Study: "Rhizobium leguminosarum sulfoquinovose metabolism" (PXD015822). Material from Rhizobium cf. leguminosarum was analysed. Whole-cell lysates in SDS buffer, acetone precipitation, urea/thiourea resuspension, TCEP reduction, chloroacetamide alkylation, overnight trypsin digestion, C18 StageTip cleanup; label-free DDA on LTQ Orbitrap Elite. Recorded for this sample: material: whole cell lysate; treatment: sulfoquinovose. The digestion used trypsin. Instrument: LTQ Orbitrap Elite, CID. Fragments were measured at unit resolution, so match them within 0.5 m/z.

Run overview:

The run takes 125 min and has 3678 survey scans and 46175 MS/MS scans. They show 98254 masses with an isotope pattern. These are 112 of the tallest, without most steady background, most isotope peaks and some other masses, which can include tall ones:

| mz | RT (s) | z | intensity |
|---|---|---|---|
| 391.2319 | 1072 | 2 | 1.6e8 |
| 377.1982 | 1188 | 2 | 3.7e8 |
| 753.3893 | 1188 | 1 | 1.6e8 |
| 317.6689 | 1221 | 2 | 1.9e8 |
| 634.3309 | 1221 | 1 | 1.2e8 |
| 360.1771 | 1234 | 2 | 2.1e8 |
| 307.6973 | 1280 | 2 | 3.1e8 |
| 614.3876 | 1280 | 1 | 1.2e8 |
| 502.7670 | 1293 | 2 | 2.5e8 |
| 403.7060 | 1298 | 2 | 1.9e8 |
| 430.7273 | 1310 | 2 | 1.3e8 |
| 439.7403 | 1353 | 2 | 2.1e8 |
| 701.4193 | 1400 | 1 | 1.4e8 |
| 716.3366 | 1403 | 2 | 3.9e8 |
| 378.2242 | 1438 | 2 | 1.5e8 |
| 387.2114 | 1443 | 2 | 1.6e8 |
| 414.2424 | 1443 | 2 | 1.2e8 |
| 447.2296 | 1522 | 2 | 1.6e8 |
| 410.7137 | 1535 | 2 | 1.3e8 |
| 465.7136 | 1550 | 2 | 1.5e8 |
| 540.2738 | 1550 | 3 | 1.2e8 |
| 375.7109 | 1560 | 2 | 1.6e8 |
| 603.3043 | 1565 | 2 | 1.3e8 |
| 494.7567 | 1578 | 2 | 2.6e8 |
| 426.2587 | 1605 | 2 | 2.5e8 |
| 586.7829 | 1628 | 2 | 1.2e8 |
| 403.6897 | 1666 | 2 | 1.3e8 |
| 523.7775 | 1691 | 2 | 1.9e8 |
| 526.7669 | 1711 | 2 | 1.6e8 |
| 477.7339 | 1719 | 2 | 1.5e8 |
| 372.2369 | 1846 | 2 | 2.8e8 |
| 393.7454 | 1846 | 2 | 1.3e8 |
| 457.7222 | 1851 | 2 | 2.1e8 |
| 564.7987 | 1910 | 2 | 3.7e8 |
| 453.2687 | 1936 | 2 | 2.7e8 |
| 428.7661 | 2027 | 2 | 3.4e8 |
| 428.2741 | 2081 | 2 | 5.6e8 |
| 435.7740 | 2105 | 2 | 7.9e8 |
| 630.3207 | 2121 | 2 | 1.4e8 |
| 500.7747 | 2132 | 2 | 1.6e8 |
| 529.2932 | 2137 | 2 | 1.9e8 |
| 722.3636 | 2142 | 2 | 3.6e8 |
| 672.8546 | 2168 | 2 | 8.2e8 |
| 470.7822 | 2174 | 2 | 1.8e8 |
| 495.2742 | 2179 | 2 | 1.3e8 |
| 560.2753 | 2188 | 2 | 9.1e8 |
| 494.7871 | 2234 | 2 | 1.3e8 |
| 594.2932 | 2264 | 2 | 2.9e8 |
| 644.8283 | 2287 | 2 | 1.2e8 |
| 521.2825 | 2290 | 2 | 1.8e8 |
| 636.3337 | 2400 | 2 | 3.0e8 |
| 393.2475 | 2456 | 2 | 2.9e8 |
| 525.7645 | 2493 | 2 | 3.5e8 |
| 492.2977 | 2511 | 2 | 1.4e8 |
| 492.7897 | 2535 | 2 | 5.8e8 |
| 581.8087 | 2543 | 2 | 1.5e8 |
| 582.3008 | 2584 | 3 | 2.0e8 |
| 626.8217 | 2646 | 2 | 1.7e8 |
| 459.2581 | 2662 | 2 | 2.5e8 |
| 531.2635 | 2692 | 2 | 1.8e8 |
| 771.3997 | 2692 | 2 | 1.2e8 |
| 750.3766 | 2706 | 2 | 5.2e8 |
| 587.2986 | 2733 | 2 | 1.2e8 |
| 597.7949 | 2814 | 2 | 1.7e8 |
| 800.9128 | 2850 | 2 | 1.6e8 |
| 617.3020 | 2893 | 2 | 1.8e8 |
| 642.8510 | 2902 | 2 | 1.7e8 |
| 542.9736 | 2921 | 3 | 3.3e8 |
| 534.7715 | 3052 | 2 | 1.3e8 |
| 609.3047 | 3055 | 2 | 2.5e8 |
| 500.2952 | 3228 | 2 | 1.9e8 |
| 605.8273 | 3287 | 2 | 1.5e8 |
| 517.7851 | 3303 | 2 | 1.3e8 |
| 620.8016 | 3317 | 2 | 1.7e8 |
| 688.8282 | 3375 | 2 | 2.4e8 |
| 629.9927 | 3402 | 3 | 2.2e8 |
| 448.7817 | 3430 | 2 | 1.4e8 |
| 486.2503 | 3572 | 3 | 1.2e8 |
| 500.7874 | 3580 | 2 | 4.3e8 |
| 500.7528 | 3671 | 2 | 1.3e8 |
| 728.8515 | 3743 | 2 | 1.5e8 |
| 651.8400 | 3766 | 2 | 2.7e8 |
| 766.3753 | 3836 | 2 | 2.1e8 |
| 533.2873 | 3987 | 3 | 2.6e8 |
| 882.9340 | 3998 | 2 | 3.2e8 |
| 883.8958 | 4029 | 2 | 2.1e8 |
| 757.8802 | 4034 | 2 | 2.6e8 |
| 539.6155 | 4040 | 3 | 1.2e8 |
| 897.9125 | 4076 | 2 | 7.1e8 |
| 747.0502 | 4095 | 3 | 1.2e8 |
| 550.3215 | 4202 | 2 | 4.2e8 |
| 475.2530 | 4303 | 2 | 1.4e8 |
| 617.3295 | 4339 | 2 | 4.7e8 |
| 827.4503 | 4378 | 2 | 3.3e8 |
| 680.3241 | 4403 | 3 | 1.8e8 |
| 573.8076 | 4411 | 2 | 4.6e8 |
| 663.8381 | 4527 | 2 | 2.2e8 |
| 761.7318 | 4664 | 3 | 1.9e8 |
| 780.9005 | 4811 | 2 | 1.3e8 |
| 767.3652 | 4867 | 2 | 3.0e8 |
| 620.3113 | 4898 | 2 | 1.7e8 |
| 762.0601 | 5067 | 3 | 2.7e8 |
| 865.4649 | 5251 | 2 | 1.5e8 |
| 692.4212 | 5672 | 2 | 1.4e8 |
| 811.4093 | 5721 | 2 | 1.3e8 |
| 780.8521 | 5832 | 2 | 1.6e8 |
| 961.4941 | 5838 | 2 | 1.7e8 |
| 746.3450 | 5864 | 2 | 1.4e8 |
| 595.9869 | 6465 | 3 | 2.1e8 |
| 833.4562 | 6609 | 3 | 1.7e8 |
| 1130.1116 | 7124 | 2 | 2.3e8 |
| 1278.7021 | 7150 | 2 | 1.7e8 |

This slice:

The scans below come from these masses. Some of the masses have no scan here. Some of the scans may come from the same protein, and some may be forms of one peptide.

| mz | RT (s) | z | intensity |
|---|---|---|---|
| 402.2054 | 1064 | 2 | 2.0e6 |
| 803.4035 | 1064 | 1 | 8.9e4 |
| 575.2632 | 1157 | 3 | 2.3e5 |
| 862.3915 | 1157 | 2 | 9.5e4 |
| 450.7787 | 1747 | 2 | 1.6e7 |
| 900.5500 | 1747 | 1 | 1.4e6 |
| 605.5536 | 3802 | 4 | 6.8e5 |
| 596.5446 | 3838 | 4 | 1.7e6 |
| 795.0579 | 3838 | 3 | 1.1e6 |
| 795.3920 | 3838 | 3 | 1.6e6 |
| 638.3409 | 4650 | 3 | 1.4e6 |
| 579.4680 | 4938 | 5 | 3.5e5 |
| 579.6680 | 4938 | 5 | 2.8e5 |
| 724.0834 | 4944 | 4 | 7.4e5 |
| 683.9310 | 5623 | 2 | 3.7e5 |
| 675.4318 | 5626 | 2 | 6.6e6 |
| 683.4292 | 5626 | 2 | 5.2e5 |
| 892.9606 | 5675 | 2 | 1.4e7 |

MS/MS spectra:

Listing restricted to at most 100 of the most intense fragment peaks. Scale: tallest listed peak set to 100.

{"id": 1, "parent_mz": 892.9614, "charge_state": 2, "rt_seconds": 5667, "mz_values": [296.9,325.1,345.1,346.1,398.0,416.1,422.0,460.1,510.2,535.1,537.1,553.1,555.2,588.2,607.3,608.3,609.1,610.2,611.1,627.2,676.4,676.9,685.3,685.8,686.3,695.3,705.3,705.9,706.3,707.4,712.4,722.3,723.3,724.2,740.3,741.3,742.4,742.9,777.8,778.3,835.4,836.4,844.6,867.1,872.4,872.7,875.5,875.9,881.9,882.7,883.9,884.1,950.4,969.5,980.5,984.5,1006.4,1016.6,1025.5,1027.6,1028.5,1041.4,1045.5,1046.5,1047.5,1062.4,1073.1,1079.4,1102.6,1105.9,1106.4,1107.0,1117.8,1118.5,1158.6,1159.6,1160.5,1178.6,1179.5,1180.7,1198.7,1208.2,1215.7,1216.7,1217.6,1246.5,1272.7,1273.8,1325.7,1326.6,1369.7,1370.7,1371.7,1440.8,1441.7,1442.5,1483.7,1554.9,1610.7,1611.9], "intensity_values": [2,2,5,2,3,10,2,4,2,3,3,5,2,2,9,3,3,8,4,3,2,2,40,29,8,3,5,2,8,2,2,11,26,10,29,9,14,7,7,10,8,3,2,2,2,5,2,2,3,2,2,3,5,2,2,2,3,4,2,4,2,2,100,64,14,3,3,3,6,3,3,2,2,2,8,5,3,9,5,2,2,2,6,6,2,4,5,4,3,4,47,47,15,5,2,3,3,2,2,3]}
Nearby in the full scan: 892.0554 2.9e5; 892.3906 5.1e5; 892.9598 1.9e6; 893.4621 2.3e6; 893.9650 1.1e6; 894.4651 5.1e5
Peptide matches:
1) TEANPGGLPIEVFDGLR | 99%
Labelled peaks:
345.1,y3
416.1,b4
460.1,y4
553.1,b6-NH3
607.3,y5
609.1,b7-H2O
610.2,b7-NH3
611.1,b7-NH3 13C
627.2,b7
685.3,y13(2+)
706.3,y6
707.4,y6 13C
722.3,b8-H2O
723.3,b8-NH3
724.2,b8-NH3 13C
740.3,b8
741.3,b8 13C
742.4,y14(2+)
778.3,y15(2+)
835.4,y7
836.4,y7 13C
883.9,p-H2O(2+)
950.4,b10
1045.5,y9
1046.5,y9 13C
1062.4,b11-NH3
1079.4,b11
1158.6,y10
1159.6,y10 13C
1178.6,b12
1179.5,b12 13C
1215.7,y11
1272.7,y12
1273.8,y12 13C
1325.7,b13
1369.7,y13
1370.7,y13 13C
1483.7,y14
1554.9,y15
1610.7,b16

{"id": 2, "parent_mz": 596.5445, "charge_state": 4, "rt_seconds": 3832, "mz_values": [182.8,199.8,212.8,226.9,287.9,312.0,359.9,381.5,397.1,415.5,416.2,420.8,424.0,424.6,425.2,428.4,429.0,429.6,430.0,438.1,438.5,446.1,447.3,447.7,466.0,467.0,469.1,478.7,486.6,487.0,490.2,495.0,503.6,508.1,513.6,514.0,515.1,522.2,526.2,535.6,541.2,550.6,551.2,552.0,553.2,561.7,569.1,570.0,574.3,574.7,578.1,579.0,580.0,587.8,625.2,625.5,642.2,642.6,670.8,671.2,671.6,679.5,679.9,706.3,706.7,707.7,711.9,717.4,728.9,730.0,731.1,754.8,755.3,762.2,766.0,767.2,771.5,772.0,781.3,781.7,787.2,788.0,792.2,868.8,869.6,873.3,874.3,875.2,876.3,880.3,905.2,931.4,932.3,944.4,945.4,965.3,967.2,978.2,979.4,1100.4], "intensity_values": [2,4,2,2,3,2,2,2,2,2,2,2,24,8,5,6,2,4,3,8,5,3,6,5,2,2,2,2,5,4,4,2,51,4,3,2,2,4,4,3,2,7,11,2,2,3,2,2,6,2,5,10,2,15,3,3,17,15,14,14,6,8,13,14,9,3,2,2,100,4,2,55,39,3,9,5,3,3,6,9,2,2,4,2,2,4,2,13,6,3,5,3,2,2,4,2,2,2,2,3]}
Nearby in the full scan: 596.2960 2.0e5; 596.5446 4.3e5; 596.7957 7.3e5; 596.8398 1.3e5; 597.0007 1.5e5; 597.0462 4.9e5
Peptide matches:
1) AQFYHDLPAGPFYSFNRPGAK | 99%
Labelled peaks:
438.1,b7(2+)
503.6,y14(3+)
551.2,b10(2+)
642.6,y11(2+)
670.8,y12(2+)
679.9,y18(3+)
706.3,y13(2+)
728.9,y19(3+)
754.8,y14(2+)
762.2,b6
875.2,b7
1100.4,b10

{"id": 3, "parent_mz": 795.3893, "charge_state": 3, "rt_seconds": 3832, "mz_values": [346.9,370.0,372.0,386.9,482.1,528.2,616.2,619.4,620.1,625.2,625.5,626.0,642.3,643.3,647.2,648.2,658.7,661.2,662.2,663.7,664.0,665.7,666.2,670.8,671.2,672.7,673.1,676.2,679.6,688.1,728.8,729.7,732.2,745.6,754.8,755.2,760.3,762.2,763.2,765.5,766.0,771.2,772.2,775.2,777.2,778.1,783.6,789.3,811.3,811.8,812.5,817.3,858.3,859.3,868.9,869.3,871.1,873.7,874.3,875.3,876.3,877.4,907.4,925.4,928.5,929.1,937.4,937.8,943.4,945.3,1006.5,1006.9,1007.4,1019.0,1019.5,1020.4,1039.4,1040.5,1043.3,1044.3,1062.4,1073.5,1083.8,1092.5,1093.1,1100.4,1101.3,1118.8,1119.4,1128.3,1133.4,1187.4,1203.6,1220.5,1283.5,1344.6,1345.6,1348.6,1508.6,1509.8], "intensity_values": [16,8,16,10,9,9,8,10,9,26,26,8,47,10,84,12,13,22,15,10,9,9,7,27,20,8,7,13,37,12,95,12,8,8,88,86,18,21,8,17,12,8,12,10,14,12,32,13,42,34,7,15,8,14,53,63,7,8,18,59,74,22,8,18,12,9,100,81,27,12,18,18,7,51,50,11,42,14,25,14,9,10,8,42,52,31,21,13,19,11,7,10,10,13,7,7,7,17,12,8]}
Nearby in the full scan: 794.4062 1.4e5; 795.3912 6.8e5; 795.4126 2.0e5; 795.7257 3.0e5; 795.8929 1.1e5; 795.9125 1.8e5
Peptide matches:
1) AQFYHDLPAGPFYSFNRPGAK via the M+1 peak | 99%
Labelled peaks:
372.0,y4
482.1,a4
528.2,y5
625.2,y6-NH3 or y17(3+)
642.3,y6
643.3,y6 13C
647.2,b5
648.2,b5 13C
663.7,b12-H2O(2+)
670.8,y12(2+)
672.7,b12(2+)
679.6,y18(3+)
728.8,y19(3+)
754.8,y14(2+)
762.2,b6
763.2,b6 13C
789.3,y7
811.3,y15(2+)
859.3,y8-NH3
869.3,y16(2+)
875.3,b7
876.3,y8
877.4,y8 13C
928.5,b16(2+) or y17-H2O(2+)
937.4,y17(2+)
1006.9,b17(2+)
1019.0,y18(2+)
1039.4,y9
1040.5,y9 13C
1043.3,b9
1044.3,b9 13C
1092.5,y19(2+)
1100.4,b10
1101.3,b10 13C
1119.4,b20(2+)
1283.5,y11
1344.6,b12
1345.6,b12 13C
1508.6,y14
1509.8,y14 13C

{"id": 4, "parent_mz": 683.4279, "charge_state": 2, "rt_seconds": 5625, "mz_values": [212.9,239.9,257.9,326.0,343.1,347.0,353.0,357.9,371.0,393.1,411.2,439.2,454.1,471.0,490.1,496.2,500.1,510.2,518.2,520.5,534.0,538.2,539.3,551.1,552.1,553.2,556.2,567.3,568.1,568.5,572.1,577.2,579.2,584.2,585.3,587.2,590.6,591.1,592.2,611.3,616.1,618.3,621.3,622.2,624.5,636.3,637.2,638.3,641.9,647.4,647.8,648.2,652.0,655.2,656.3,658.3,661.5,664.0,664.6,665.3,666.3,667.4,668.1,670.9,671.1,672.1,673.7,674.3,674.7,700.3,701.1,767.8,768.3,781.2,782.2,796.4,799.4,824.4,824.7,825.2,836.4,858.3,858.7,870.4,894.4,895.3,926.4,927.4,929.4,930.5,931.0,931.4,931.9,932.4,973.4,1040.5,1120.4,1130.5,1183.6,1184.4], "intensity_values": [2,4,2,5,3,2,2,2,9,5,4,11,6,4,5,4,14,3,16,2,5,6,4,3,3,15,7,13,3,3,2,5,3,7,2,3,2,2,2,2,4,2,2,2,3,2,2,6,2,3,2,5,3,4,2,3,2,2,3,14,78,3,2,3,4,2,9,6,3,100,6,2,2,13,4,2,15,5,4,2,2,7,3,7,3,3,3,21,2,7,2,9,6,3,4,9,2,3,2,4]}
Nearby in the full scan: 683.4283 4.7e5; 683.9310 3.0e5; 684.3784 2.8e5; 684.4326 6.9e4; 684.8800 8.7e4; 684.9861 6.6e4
Peptide matches:
1) LVIIGAVPPIM(ox)VK | 45%
2) LVIIGAVPPLM(ox)VK | 45%
3) LVLIGAVPPIM(ox)VK | 5%
Leucine and isoleucine cannot be told apart here.
Labelled peaks, taking the likeliest candidate:
326.0,b3
393.1,y3
411.2,a4
439.2,b4
496.2,b5
567.3,b6
568.1,b6 13C
666.3,b7
667.4,b7 13C
700.3,y6
799.4,y7
870.4,y8
927.4,y9
973.4,b10
1040.5,y10

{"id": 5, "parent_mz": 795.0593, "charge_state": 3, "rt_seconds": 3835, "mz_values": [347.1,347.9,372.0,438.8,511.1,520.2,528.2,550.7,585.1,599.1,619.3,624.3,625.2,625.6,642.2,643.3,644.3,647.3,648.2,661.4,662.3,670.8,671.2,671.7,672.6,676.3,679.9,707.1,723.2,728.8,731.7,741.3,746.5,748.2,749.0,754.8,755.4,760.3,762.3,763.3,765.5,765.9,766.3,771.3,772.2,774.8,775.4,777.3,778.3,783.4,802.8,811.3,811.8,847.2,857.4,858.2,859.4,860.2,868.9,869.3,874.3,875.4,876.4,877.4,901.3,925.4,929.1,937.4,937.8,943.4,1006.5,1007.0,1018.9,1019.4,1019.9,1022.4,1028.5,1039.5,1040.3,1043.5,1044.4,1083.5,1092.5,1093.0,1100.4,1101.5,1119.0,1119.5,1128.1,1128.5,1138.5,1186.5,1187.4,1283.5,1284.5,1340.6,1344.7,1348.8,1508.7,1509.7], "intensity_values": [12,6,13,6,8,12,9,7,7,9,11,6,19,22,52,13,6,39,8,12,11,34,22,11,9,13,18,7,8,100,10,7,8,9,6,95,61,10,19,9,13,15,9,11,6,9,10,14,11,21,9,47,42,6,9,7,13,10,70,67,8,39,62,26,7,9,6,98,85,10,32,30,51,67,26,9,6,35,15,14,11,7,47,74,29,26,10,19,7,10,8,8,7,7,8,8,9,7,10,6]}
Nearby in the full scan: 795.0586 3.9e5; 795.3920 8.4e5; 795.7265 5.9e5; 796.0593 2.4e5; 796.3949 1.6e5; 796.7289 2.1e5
Same neutral mass as scan 2, at another charge and at about the same time. Recurring here: scan 2's b6, b7, b10, y12(2+), y14(2+), y18(3+) and y19(3+).
Peptide matches:
1) AQFYHDLPAGPFYSFNRPGAK | 99%
Labelled peaks:
347.1,b3
372.0,y4
520.2,y9(2+)
528.2,y5
550.7,b10(2+)
599.1,b11(2+)
624.3,y6-H2O
625.2,y6-NH3 or y17(3+)
642.2,y6 or y11(2+)
647.3,b5
648.2,b5 13C
670.8,y12(2+)
679.9,y18(3+)
728.8,y19(3+)
754.8,y14(2+)
762.3,b6
763.3,b6 13C
771.3,y7-H2O or y20(3+)
811.3,y15(2+)
857.4,b7-H2O
868.9,y16(2+)
875.4,b7
876.4,y8
877.4,y8 13C
937.4,y17(2+)
1006.5,b17(2+)
1019.4,y18(2+)
1022.4,y9-NH3
1039.5,y9
1040.3,y9 13C
1043.5,b9
1044.4,b9 13C
1093.0,y19(2+)
1100.4,b10
1119.5,b20(2+)
1186.5,y10
1187.4,y10 13C
1283.5,y11
1340.6,y12
1344.7,b12
1508.7,y14
1509.7,y14 13C

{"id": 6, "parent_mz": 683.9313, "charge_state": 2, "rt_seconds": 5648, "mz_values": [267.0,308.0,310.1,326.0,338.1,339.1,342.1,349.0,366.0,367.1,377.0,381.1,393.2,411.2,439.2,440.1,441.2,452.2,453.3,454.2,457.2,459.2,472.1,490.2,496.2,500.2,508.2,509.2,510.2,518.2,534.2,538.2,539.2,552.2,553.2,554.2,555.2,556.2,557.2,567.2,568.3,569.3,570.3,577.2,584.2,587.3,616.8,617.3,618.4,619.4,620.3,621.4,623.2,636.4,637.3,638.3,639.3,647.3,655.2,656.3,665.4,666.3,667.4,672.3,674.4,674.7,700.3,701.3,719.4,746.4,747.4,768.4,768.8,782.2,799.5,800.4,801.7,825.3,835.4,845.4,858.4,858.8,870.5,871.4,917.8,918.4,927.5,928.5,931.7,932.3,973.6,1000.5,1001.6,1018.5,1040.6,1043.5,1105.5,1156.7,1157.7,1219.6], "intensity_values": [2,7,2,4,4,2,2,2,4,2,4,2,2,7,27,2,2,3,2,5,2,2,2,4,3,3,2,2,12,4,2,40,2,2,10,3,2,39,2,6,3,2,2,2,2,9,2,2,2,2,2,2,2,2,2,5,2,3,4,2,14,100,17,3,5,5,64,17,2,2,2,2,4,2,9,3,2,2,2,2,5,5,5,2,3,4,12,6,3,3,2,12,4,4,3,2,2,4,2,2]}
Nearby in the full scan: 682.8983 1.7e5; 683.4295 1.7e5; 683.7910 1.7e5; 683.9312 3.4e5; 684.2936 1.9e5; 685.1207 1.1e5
Peptide matches:
1) LVIIGAVPPIM(ox)VK via the M+1 peak | 50%
2) LVIIGAVPPLM(ox)VK via the M+1 peak | 50%
Leucine and isoleucine cannot be told apart here.
Labelled peaks, taking the likeliest candidate:
393.2,y3
439.2,b4
440.1,b4 13C
496.2,b5
567.2,b6
568.3,b6 13C
666.3,b7
667.4,b7 13C
700.3,y6
701.3,y6 13C
799.5,y7
800.4,y7 13C
870.5,y8
871.4,y8 13C
927.5,y9
928.5,y9 13C
1040.6,y10

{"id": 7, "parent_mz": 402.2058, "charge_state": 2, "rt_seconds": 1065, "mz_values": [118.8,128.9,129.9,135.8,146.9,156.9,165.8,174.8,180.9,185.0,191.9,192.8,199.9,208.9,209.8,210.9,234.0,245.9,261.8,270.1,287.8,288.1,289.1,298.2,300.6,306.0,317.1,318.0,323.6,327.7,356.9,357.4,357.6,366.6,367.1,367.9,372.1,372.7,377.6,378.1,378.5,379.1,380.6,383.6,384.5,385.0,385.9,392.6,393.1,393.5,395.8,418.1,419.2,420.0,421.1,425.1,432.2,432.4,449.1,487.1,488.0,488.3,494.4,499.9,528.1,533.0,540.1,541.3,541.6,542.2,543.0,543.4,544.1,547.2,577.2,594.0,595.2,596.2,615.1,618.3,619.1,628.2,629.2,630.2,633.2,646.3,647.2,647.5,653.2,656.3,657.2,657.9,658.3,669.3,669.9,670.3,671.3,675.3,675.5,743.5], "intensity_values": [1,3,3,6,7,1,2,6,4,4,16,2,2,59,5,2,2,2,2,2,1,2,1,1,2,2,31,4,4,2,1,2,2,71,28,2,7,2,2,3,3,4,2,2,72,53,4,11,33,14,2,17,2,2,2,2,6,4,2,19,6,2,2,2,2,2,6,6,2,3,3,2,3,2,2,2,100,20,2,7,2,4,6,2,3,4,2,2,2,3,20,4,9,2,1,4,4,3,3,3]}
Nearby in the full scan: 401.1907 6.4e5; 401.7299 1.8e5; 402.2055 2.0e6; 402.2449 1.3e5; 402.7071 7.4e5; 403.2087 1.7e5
Peptide matches:
1) AHYDGIK | 99%
Labelled peaks:
146.9,y1
208.9,b2
317.1,y3
366.6,y6(2+)
372.1,b3
393.1,p-H2O(2+)
432.2,y4
487.1,b4
488.0,b4 13C
595.2,y5
596.2,y5 13C
657.2,b6

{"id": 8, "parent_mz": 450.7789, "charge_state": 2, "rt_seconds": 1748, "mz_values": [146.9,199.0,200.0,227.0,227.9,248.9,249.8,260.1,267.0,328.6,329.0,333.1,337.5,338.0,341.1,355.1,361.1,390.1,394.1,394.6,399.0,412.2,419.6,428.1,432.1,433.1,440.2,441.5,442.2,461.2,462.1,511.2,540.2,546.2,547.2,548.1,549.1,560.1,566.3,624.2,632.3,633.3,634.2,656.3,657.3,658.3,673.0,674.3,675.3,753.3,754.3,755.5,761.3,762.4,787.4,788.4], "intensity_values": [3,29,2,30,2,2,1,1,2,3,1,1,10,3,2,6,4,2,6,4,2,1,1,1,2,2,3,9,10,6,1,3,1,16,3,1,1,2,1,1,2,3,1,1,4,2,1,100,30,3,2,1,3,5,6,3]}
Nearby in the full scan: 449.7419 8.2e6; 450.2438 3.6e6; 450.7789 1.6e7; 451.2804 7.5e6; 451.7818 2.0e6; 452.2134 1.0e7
Peptide matches:
1) LLQNATLK | 99%
Labelled peaks:
199.0,a2
227.0,b2
337.5,y6(2+)
338.0,b3-NH3
355.1,b3
361.1,y3
394.1,y7(2+)
432.1,y4
441.5,p-H2O(2+)
546.2,y5
547.2,y5 13C
657.3,y6-NH3
674.3,y6
675.3,y6 13C
754.3,b7
787.4,y7
788.4,y7 13C

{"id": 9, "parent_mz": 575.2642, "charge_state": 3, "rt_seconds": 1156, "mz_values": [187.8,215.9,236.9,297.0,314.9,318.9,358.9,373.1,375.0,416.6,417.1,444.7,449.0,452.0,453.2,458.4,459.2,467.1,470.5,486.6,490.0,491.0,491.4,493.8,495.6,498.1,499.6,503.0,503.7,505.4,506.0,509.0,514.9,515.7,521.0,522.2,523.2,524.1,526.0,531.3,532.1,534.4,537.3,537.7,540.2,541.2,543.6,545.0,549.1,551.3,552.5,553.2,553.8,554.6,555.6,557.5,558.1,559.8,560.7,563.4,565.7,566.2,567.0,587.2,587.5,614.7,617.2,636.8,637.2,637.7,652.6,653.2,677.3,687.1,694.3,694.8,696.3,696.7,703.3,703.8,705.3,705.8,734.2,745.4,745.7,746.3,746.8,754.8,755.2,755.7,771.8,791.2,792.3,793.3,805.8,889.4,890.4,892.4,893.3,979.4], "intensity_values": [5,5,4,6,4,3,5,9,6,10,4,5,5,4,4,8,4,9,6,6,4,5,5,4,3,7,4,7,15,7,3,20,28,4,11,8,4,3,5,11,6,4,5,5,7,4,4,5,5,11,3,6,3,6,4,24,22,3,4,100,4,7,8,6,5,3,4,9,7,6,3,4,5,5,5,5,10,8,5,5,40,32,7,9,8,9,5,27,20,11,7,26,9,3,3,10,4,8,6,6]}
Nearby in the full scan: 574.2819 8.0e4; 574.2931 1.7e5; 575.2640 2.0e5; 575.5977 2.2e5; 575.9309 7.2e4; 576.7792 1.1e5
Peptide matches:
1) NTVHVGHSTGGGEATHY | 99%
Labelled peaks:
373.1,y11(3+) or b7(2+)
416.6,b8(2+)
458.4,b9-H2O(2+)
467.1,b9(2+)
503.7,y15(3+)
551.3,b5
636.8,y13(2+)
677.3,y6
696.3,y14-H2O(2+)
705.3,y14(2+)
734.2,y7
745.4,b7
754.8,y15(2+)
791.2,y8
792.3,y8 13C
892.4,y9
979.4,y10

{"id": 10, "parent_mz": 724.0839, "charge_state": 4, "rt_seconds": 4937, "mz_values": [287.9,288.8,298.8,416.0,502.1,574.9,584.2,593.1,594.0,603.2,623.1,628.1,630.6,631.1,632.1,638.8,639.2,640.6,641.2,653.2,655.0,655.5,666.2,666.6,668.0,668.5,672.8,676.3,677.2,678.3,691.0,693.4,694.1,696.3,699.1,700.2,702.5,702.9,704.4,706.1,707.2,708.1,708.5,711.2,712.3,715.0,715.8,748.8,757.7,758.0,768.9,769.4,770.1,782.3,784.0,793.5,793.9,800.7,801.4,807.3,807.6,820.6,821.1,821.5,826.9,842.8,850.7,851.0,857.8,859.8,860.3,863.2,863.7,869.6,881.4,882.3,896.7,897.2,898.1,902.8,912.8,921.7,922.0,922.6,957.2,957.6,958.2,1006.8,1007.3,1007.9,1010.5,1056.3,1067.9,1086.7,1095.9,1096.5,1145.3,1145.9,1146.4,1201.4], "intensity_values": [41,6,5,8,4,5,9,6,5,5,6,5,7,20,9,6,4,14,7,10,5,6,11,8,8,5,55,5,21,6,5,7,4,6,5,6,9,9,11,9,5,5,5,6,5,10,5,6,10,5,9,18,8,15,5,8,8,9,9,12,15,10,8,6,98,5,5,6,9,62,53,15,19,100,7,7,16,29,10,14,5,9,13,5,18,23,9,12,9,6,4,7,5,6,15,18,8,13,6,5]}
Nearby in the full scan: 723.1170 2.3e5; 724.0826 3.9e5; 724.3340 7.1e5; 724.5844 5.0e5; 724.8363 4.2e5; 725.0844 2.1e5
Peptide matches:
1) STQVGDGHDMDHYAADAAAVVEHLDLR | 99%
Labelled peaks:
287.9,y2
416.0,b4
628.1,b7-NH3
640.6,b12(2+)
653.2,y5
757.7,b14(2+)
769.4,y21(3+)
782.3,y6 or b8
807.3,y15(2+)
826.9,y23(3+)
850.7,b16(2+)
859.8,y24(3+)
869.6,b25(3+)
881.4,y7
897.2,b9
898.1,b9 13C
922.0,b18(2+)
957.6,b19(2+)
1006.8,b20(2+)

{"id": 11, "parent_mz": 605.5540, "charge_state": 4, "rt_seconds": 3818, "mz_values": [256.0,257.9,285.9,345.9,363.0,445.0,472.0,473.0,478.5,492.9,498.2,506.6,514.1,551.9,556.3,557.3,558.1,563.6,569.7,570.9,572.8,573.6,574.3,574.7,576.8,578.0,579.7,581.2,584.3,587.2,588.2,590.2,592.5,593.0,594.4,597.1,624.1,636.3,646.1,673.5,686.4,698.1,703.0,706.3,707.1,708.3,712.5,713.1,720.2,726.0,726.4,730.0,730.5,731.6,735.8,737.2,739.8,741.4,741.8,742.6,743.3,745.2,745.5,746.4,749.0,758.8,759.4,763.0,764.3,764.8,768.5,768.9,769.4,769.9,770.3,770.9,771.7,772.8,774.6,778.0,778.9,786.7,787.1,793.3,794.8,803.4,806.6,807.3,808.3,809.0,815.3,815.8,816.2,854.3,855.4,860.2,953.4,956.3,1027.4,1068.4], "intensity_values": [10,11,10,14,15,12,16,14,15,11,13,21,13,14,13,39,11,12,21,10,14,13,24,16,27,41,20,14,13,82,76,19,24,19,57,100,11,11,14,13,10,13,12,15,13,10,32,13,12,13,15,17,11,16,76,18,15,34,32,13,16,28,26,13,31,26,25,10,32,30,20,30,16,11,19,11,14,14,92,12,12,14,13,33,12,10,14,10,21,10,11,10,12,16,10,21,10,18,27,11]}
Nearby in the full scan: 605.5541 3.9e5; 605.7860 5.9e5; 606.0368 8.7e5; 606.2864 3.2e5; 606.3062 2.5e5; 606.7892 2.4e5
Peptide matches: unassigned

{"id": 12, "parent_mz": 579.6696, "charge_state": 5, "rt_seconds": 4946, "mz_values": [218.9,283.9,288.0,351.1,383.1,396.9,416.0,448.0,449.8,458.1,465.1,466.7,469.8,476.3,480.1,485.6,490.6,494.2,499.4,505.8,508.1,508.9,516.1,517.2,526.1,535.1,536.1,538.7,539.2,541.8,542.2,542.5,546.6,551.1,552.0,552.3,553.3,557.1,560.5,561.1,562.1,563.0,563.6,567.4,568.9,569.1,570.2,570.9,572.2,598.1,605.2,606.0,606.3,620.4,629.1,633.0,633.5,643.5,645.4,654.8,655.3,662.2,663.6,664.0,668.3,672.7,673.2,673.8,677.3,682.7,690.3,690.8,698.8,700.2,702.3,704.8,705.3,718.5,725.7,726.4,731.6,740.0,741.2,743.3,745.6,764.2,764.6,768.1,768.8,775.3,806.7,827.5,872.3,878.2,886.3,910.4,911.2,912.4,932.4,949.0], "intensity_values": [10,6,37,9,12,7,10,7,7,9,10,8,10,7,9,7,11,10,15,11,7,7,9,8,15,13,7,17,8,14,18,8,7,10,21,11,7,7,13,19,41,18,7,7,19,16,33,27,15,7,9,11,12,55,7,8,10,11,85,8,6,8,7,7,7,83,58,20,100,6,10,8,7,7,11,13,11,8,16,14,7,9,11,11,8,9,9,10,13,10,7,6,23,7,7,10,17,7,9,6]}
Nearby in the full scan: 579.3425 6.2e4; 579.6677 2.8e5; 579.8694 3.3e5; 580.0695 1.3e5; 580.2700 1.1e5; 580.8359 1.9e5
Peptide matches:
1) STQVGDGHDMDHYAADAAAVVEHLDLR via the M+1 peak | 99%
Labelled peaks:
288.0,y2
516.1,y4
562.1,y10(2+)
570.2,b6-H2O
572.2,b11(2+)
645.4,b7
690.3,y13(2+)

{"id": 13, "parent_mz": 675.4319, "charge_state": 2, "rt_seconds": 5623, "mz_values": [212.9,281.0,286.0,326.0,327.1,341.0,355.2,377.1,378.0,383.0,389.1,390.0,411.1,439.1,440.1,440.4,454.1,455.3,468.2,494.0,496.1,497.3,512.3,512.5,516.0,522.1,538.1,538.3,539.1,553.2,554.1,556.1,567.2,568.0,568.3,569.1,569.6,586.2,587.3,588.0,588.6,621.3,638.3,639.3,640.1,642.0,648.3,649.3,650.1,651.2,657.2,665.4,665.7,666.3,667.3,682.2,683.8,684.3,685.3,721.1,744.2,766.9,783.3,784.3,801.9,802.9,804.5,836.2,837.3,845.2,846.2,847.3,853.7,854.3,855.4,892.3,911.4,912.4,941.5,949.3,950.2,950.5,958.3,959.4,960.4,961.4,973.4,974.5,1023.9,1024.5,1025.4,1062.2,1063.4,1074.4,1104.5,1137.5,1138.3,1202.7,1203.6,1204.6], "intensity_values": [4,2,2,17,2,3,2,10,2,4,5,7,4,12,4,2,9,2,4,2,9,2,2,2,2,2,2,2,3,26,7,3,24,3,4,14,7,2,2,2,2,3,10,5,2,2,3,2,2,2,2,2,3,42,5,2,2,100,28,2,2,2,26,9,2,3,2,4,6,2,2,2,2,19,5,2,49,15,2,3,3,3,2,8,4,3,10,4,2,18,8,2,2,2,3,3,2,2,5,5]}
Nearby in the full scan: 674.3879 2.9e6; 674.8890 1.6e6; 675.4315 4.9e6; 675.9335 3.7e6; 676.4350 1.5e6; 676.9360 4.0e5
Peptide matches:
1) LVIIGAVPPIMVK | 45%
2) LVIIGAVPPLMVK | 45%
3) LVLIGAVPPIMVK | 5%
Leucine and isoleucine cannot be told apart here.
Labelled peaks, taking the likeliest candidate:
212.9,b2
326.0,b3
377.1,y3
378.0,y3 13C
411.1,a4
439.1,b4
440.1,b4 13C
468.2,a5
496.1,b5
497.3,b5 13C
567.2,b6
568.0,b6 13C
569.1,y5-H2O or y11(2+)
638.3,a7
648.3,b7-H2O
684.3,y6
685.3,y6 13C
783.3,y7
784.3,y7 13C
837.3,y8-NH3
854.3,y8
855.4,y8 13C
911.4,y9
912.4,y9 13C
973.4,b10
974.5,b10 13C
1024.5,y10
1025.4,y10 13C
1104.5,b11
1137.5,y11
1138.3,y11 13C
1203.6,b12

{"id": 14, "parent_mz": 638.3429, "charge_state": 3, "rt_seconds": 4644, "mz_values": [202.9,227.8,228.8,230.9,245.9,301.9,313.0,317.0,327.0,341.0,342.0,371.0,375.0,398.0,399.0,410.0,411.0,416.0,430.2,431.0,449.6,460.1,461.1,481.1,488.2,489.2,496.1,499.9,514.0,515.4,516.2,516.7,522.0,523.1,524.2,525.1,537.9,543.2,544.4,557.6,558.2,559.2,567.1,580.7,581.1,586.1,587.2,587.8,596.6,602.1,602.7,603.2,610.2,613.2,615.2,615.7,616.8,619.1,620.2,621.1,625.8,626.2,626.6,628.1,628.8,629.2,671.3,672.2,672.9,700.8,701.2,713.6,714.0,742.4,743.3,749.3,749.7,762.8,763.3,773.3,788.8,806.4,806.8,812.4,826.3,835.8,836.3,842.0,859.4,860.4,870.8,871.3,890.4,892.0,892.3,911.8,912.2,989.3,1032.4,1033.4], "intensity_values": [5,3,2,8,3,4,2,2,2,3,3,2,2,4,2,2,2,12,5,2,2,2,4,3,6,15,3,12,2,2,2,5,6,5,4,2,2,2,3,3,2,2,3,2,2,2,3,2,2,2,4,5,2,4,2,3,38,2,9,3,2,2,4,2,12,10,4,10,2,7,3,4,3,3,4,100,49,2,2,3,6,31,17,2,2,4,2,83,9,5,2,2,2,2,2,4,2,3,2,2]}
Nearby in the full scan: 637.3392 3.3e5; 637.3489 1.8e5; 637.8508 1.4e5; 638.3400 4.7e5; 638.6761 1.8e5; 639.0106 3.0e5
Peptide matches:
1) TEANPGGLPIEVFDGLRK | 80%
2) other | 20%
Labelled peaks:
202.9,a2
230.9,b2
301.9,b3
416.0,y3 or b4
499.9,y14(3+)
672.2,y12(2+)
749.3,b15(2+) or y14(2+)
806.4,y15(2+)
842.0,y16(2+)

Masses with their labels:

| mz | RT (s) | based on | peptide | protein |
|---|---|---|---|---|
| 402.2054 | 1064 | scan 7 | AHYDGIK | Alpha/beta hydrolase (A0A7Y2R4K7) |
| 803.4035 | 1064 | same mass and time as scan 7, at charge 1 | AHYDGIK | Alpha/beta hydrolase (A0A7Y2R4K7) |
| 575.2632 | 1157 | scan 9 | NTVHVGHSTGGGEATHY | Alpha/beta hydrolase (A0A7Y2R4K7) |
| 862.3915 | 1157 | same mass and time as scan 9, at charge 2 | NTVHVGHSTGGGEATHY | Alpha/beta hydrolase (A0A7Y2R4K7) |
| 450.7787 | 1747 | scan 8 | LLQNATLK | Alpha/beta hydrolase (A0A7Y2R4K7) |
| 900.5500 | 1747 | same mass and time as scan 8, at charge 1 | LLQNATLK | Alpha/beta hydrolase (A0A7Y2R4K7) |
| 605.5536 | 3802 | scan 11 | unlabelled | - |
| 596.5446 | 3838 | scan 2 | AQFYHDLPAGPFYSFNRPGAK | Alpha/beta hydrolase (A0A7Y2R4K7) |
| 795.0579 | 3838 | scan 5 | AQFYHDLPAGPFYSFNRPGAK | Alpha/beta hydrolase (A0A7Y2R4K7) |
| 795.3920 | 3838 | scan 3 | AQFYHDLPAGPFYSFNRPGAK via the M+1 peak | Alpha/beta hydrolase (A0A7Y2R4K7) |
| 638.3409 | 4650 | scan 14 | TEANPGGLPIEVFDGLRK (uncertain) | Alpha/beta hydrolase (A0A7Y2R4K7), if the peptide is right |
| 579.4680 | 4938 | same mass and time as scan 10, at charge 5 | STQVGDGHDMDHYAADAAAVVEHLDLR | Alpha/beta hydrolase (A0A7Y2R4K7) |
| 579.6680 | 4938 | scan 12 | STQVGDGHDMDHYAADAAAVVEHLDLR via the M+1 peak | Alpha/beta hydrolase (A0A7Y2R4K7) |
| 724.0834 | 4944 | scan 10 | STQVGDGHDMDHYAADAAAVVEHLDLR | Alpha/beta hydrolase (A0A7Y2R4K7) |
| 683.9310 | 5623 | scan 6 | LVIIGAVPPIM(ox)VK via the M+1 peak (I or L uncertain) | Alpha/beta hydrolase (A0A7Y2R4K7) |
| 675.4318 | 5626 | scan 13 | LVIIGAVPPIMVK (I or L uncertain) | Alpha/beta hydrolase (A0A7Y2R4K7) |
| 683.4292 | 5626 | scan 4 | LVIIGAVPPIM(ox)VK (I or L uncertain) | Alpha/beta hydrolase (A0A7Y2R4K7) |
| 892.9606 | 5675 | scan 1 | TEANPGGLPIEVFDGLR | Alpha/beta hydrolase (A0A7Y2R4K7) |

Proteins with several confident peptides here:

- Scans 1, 2, 3, 4, 5, 6, 7, 8, 9, 10, 12 and 13: 7 peptides of Alpha/beta hydrolase (HLI17_13320, A0A7Y2R4K7, Rhizobium laguerreae). These scans cover residues 63-106, 120-149, 157-177, 197-203 and 244-251 of its 278 residues. Scan 14 may belong here too.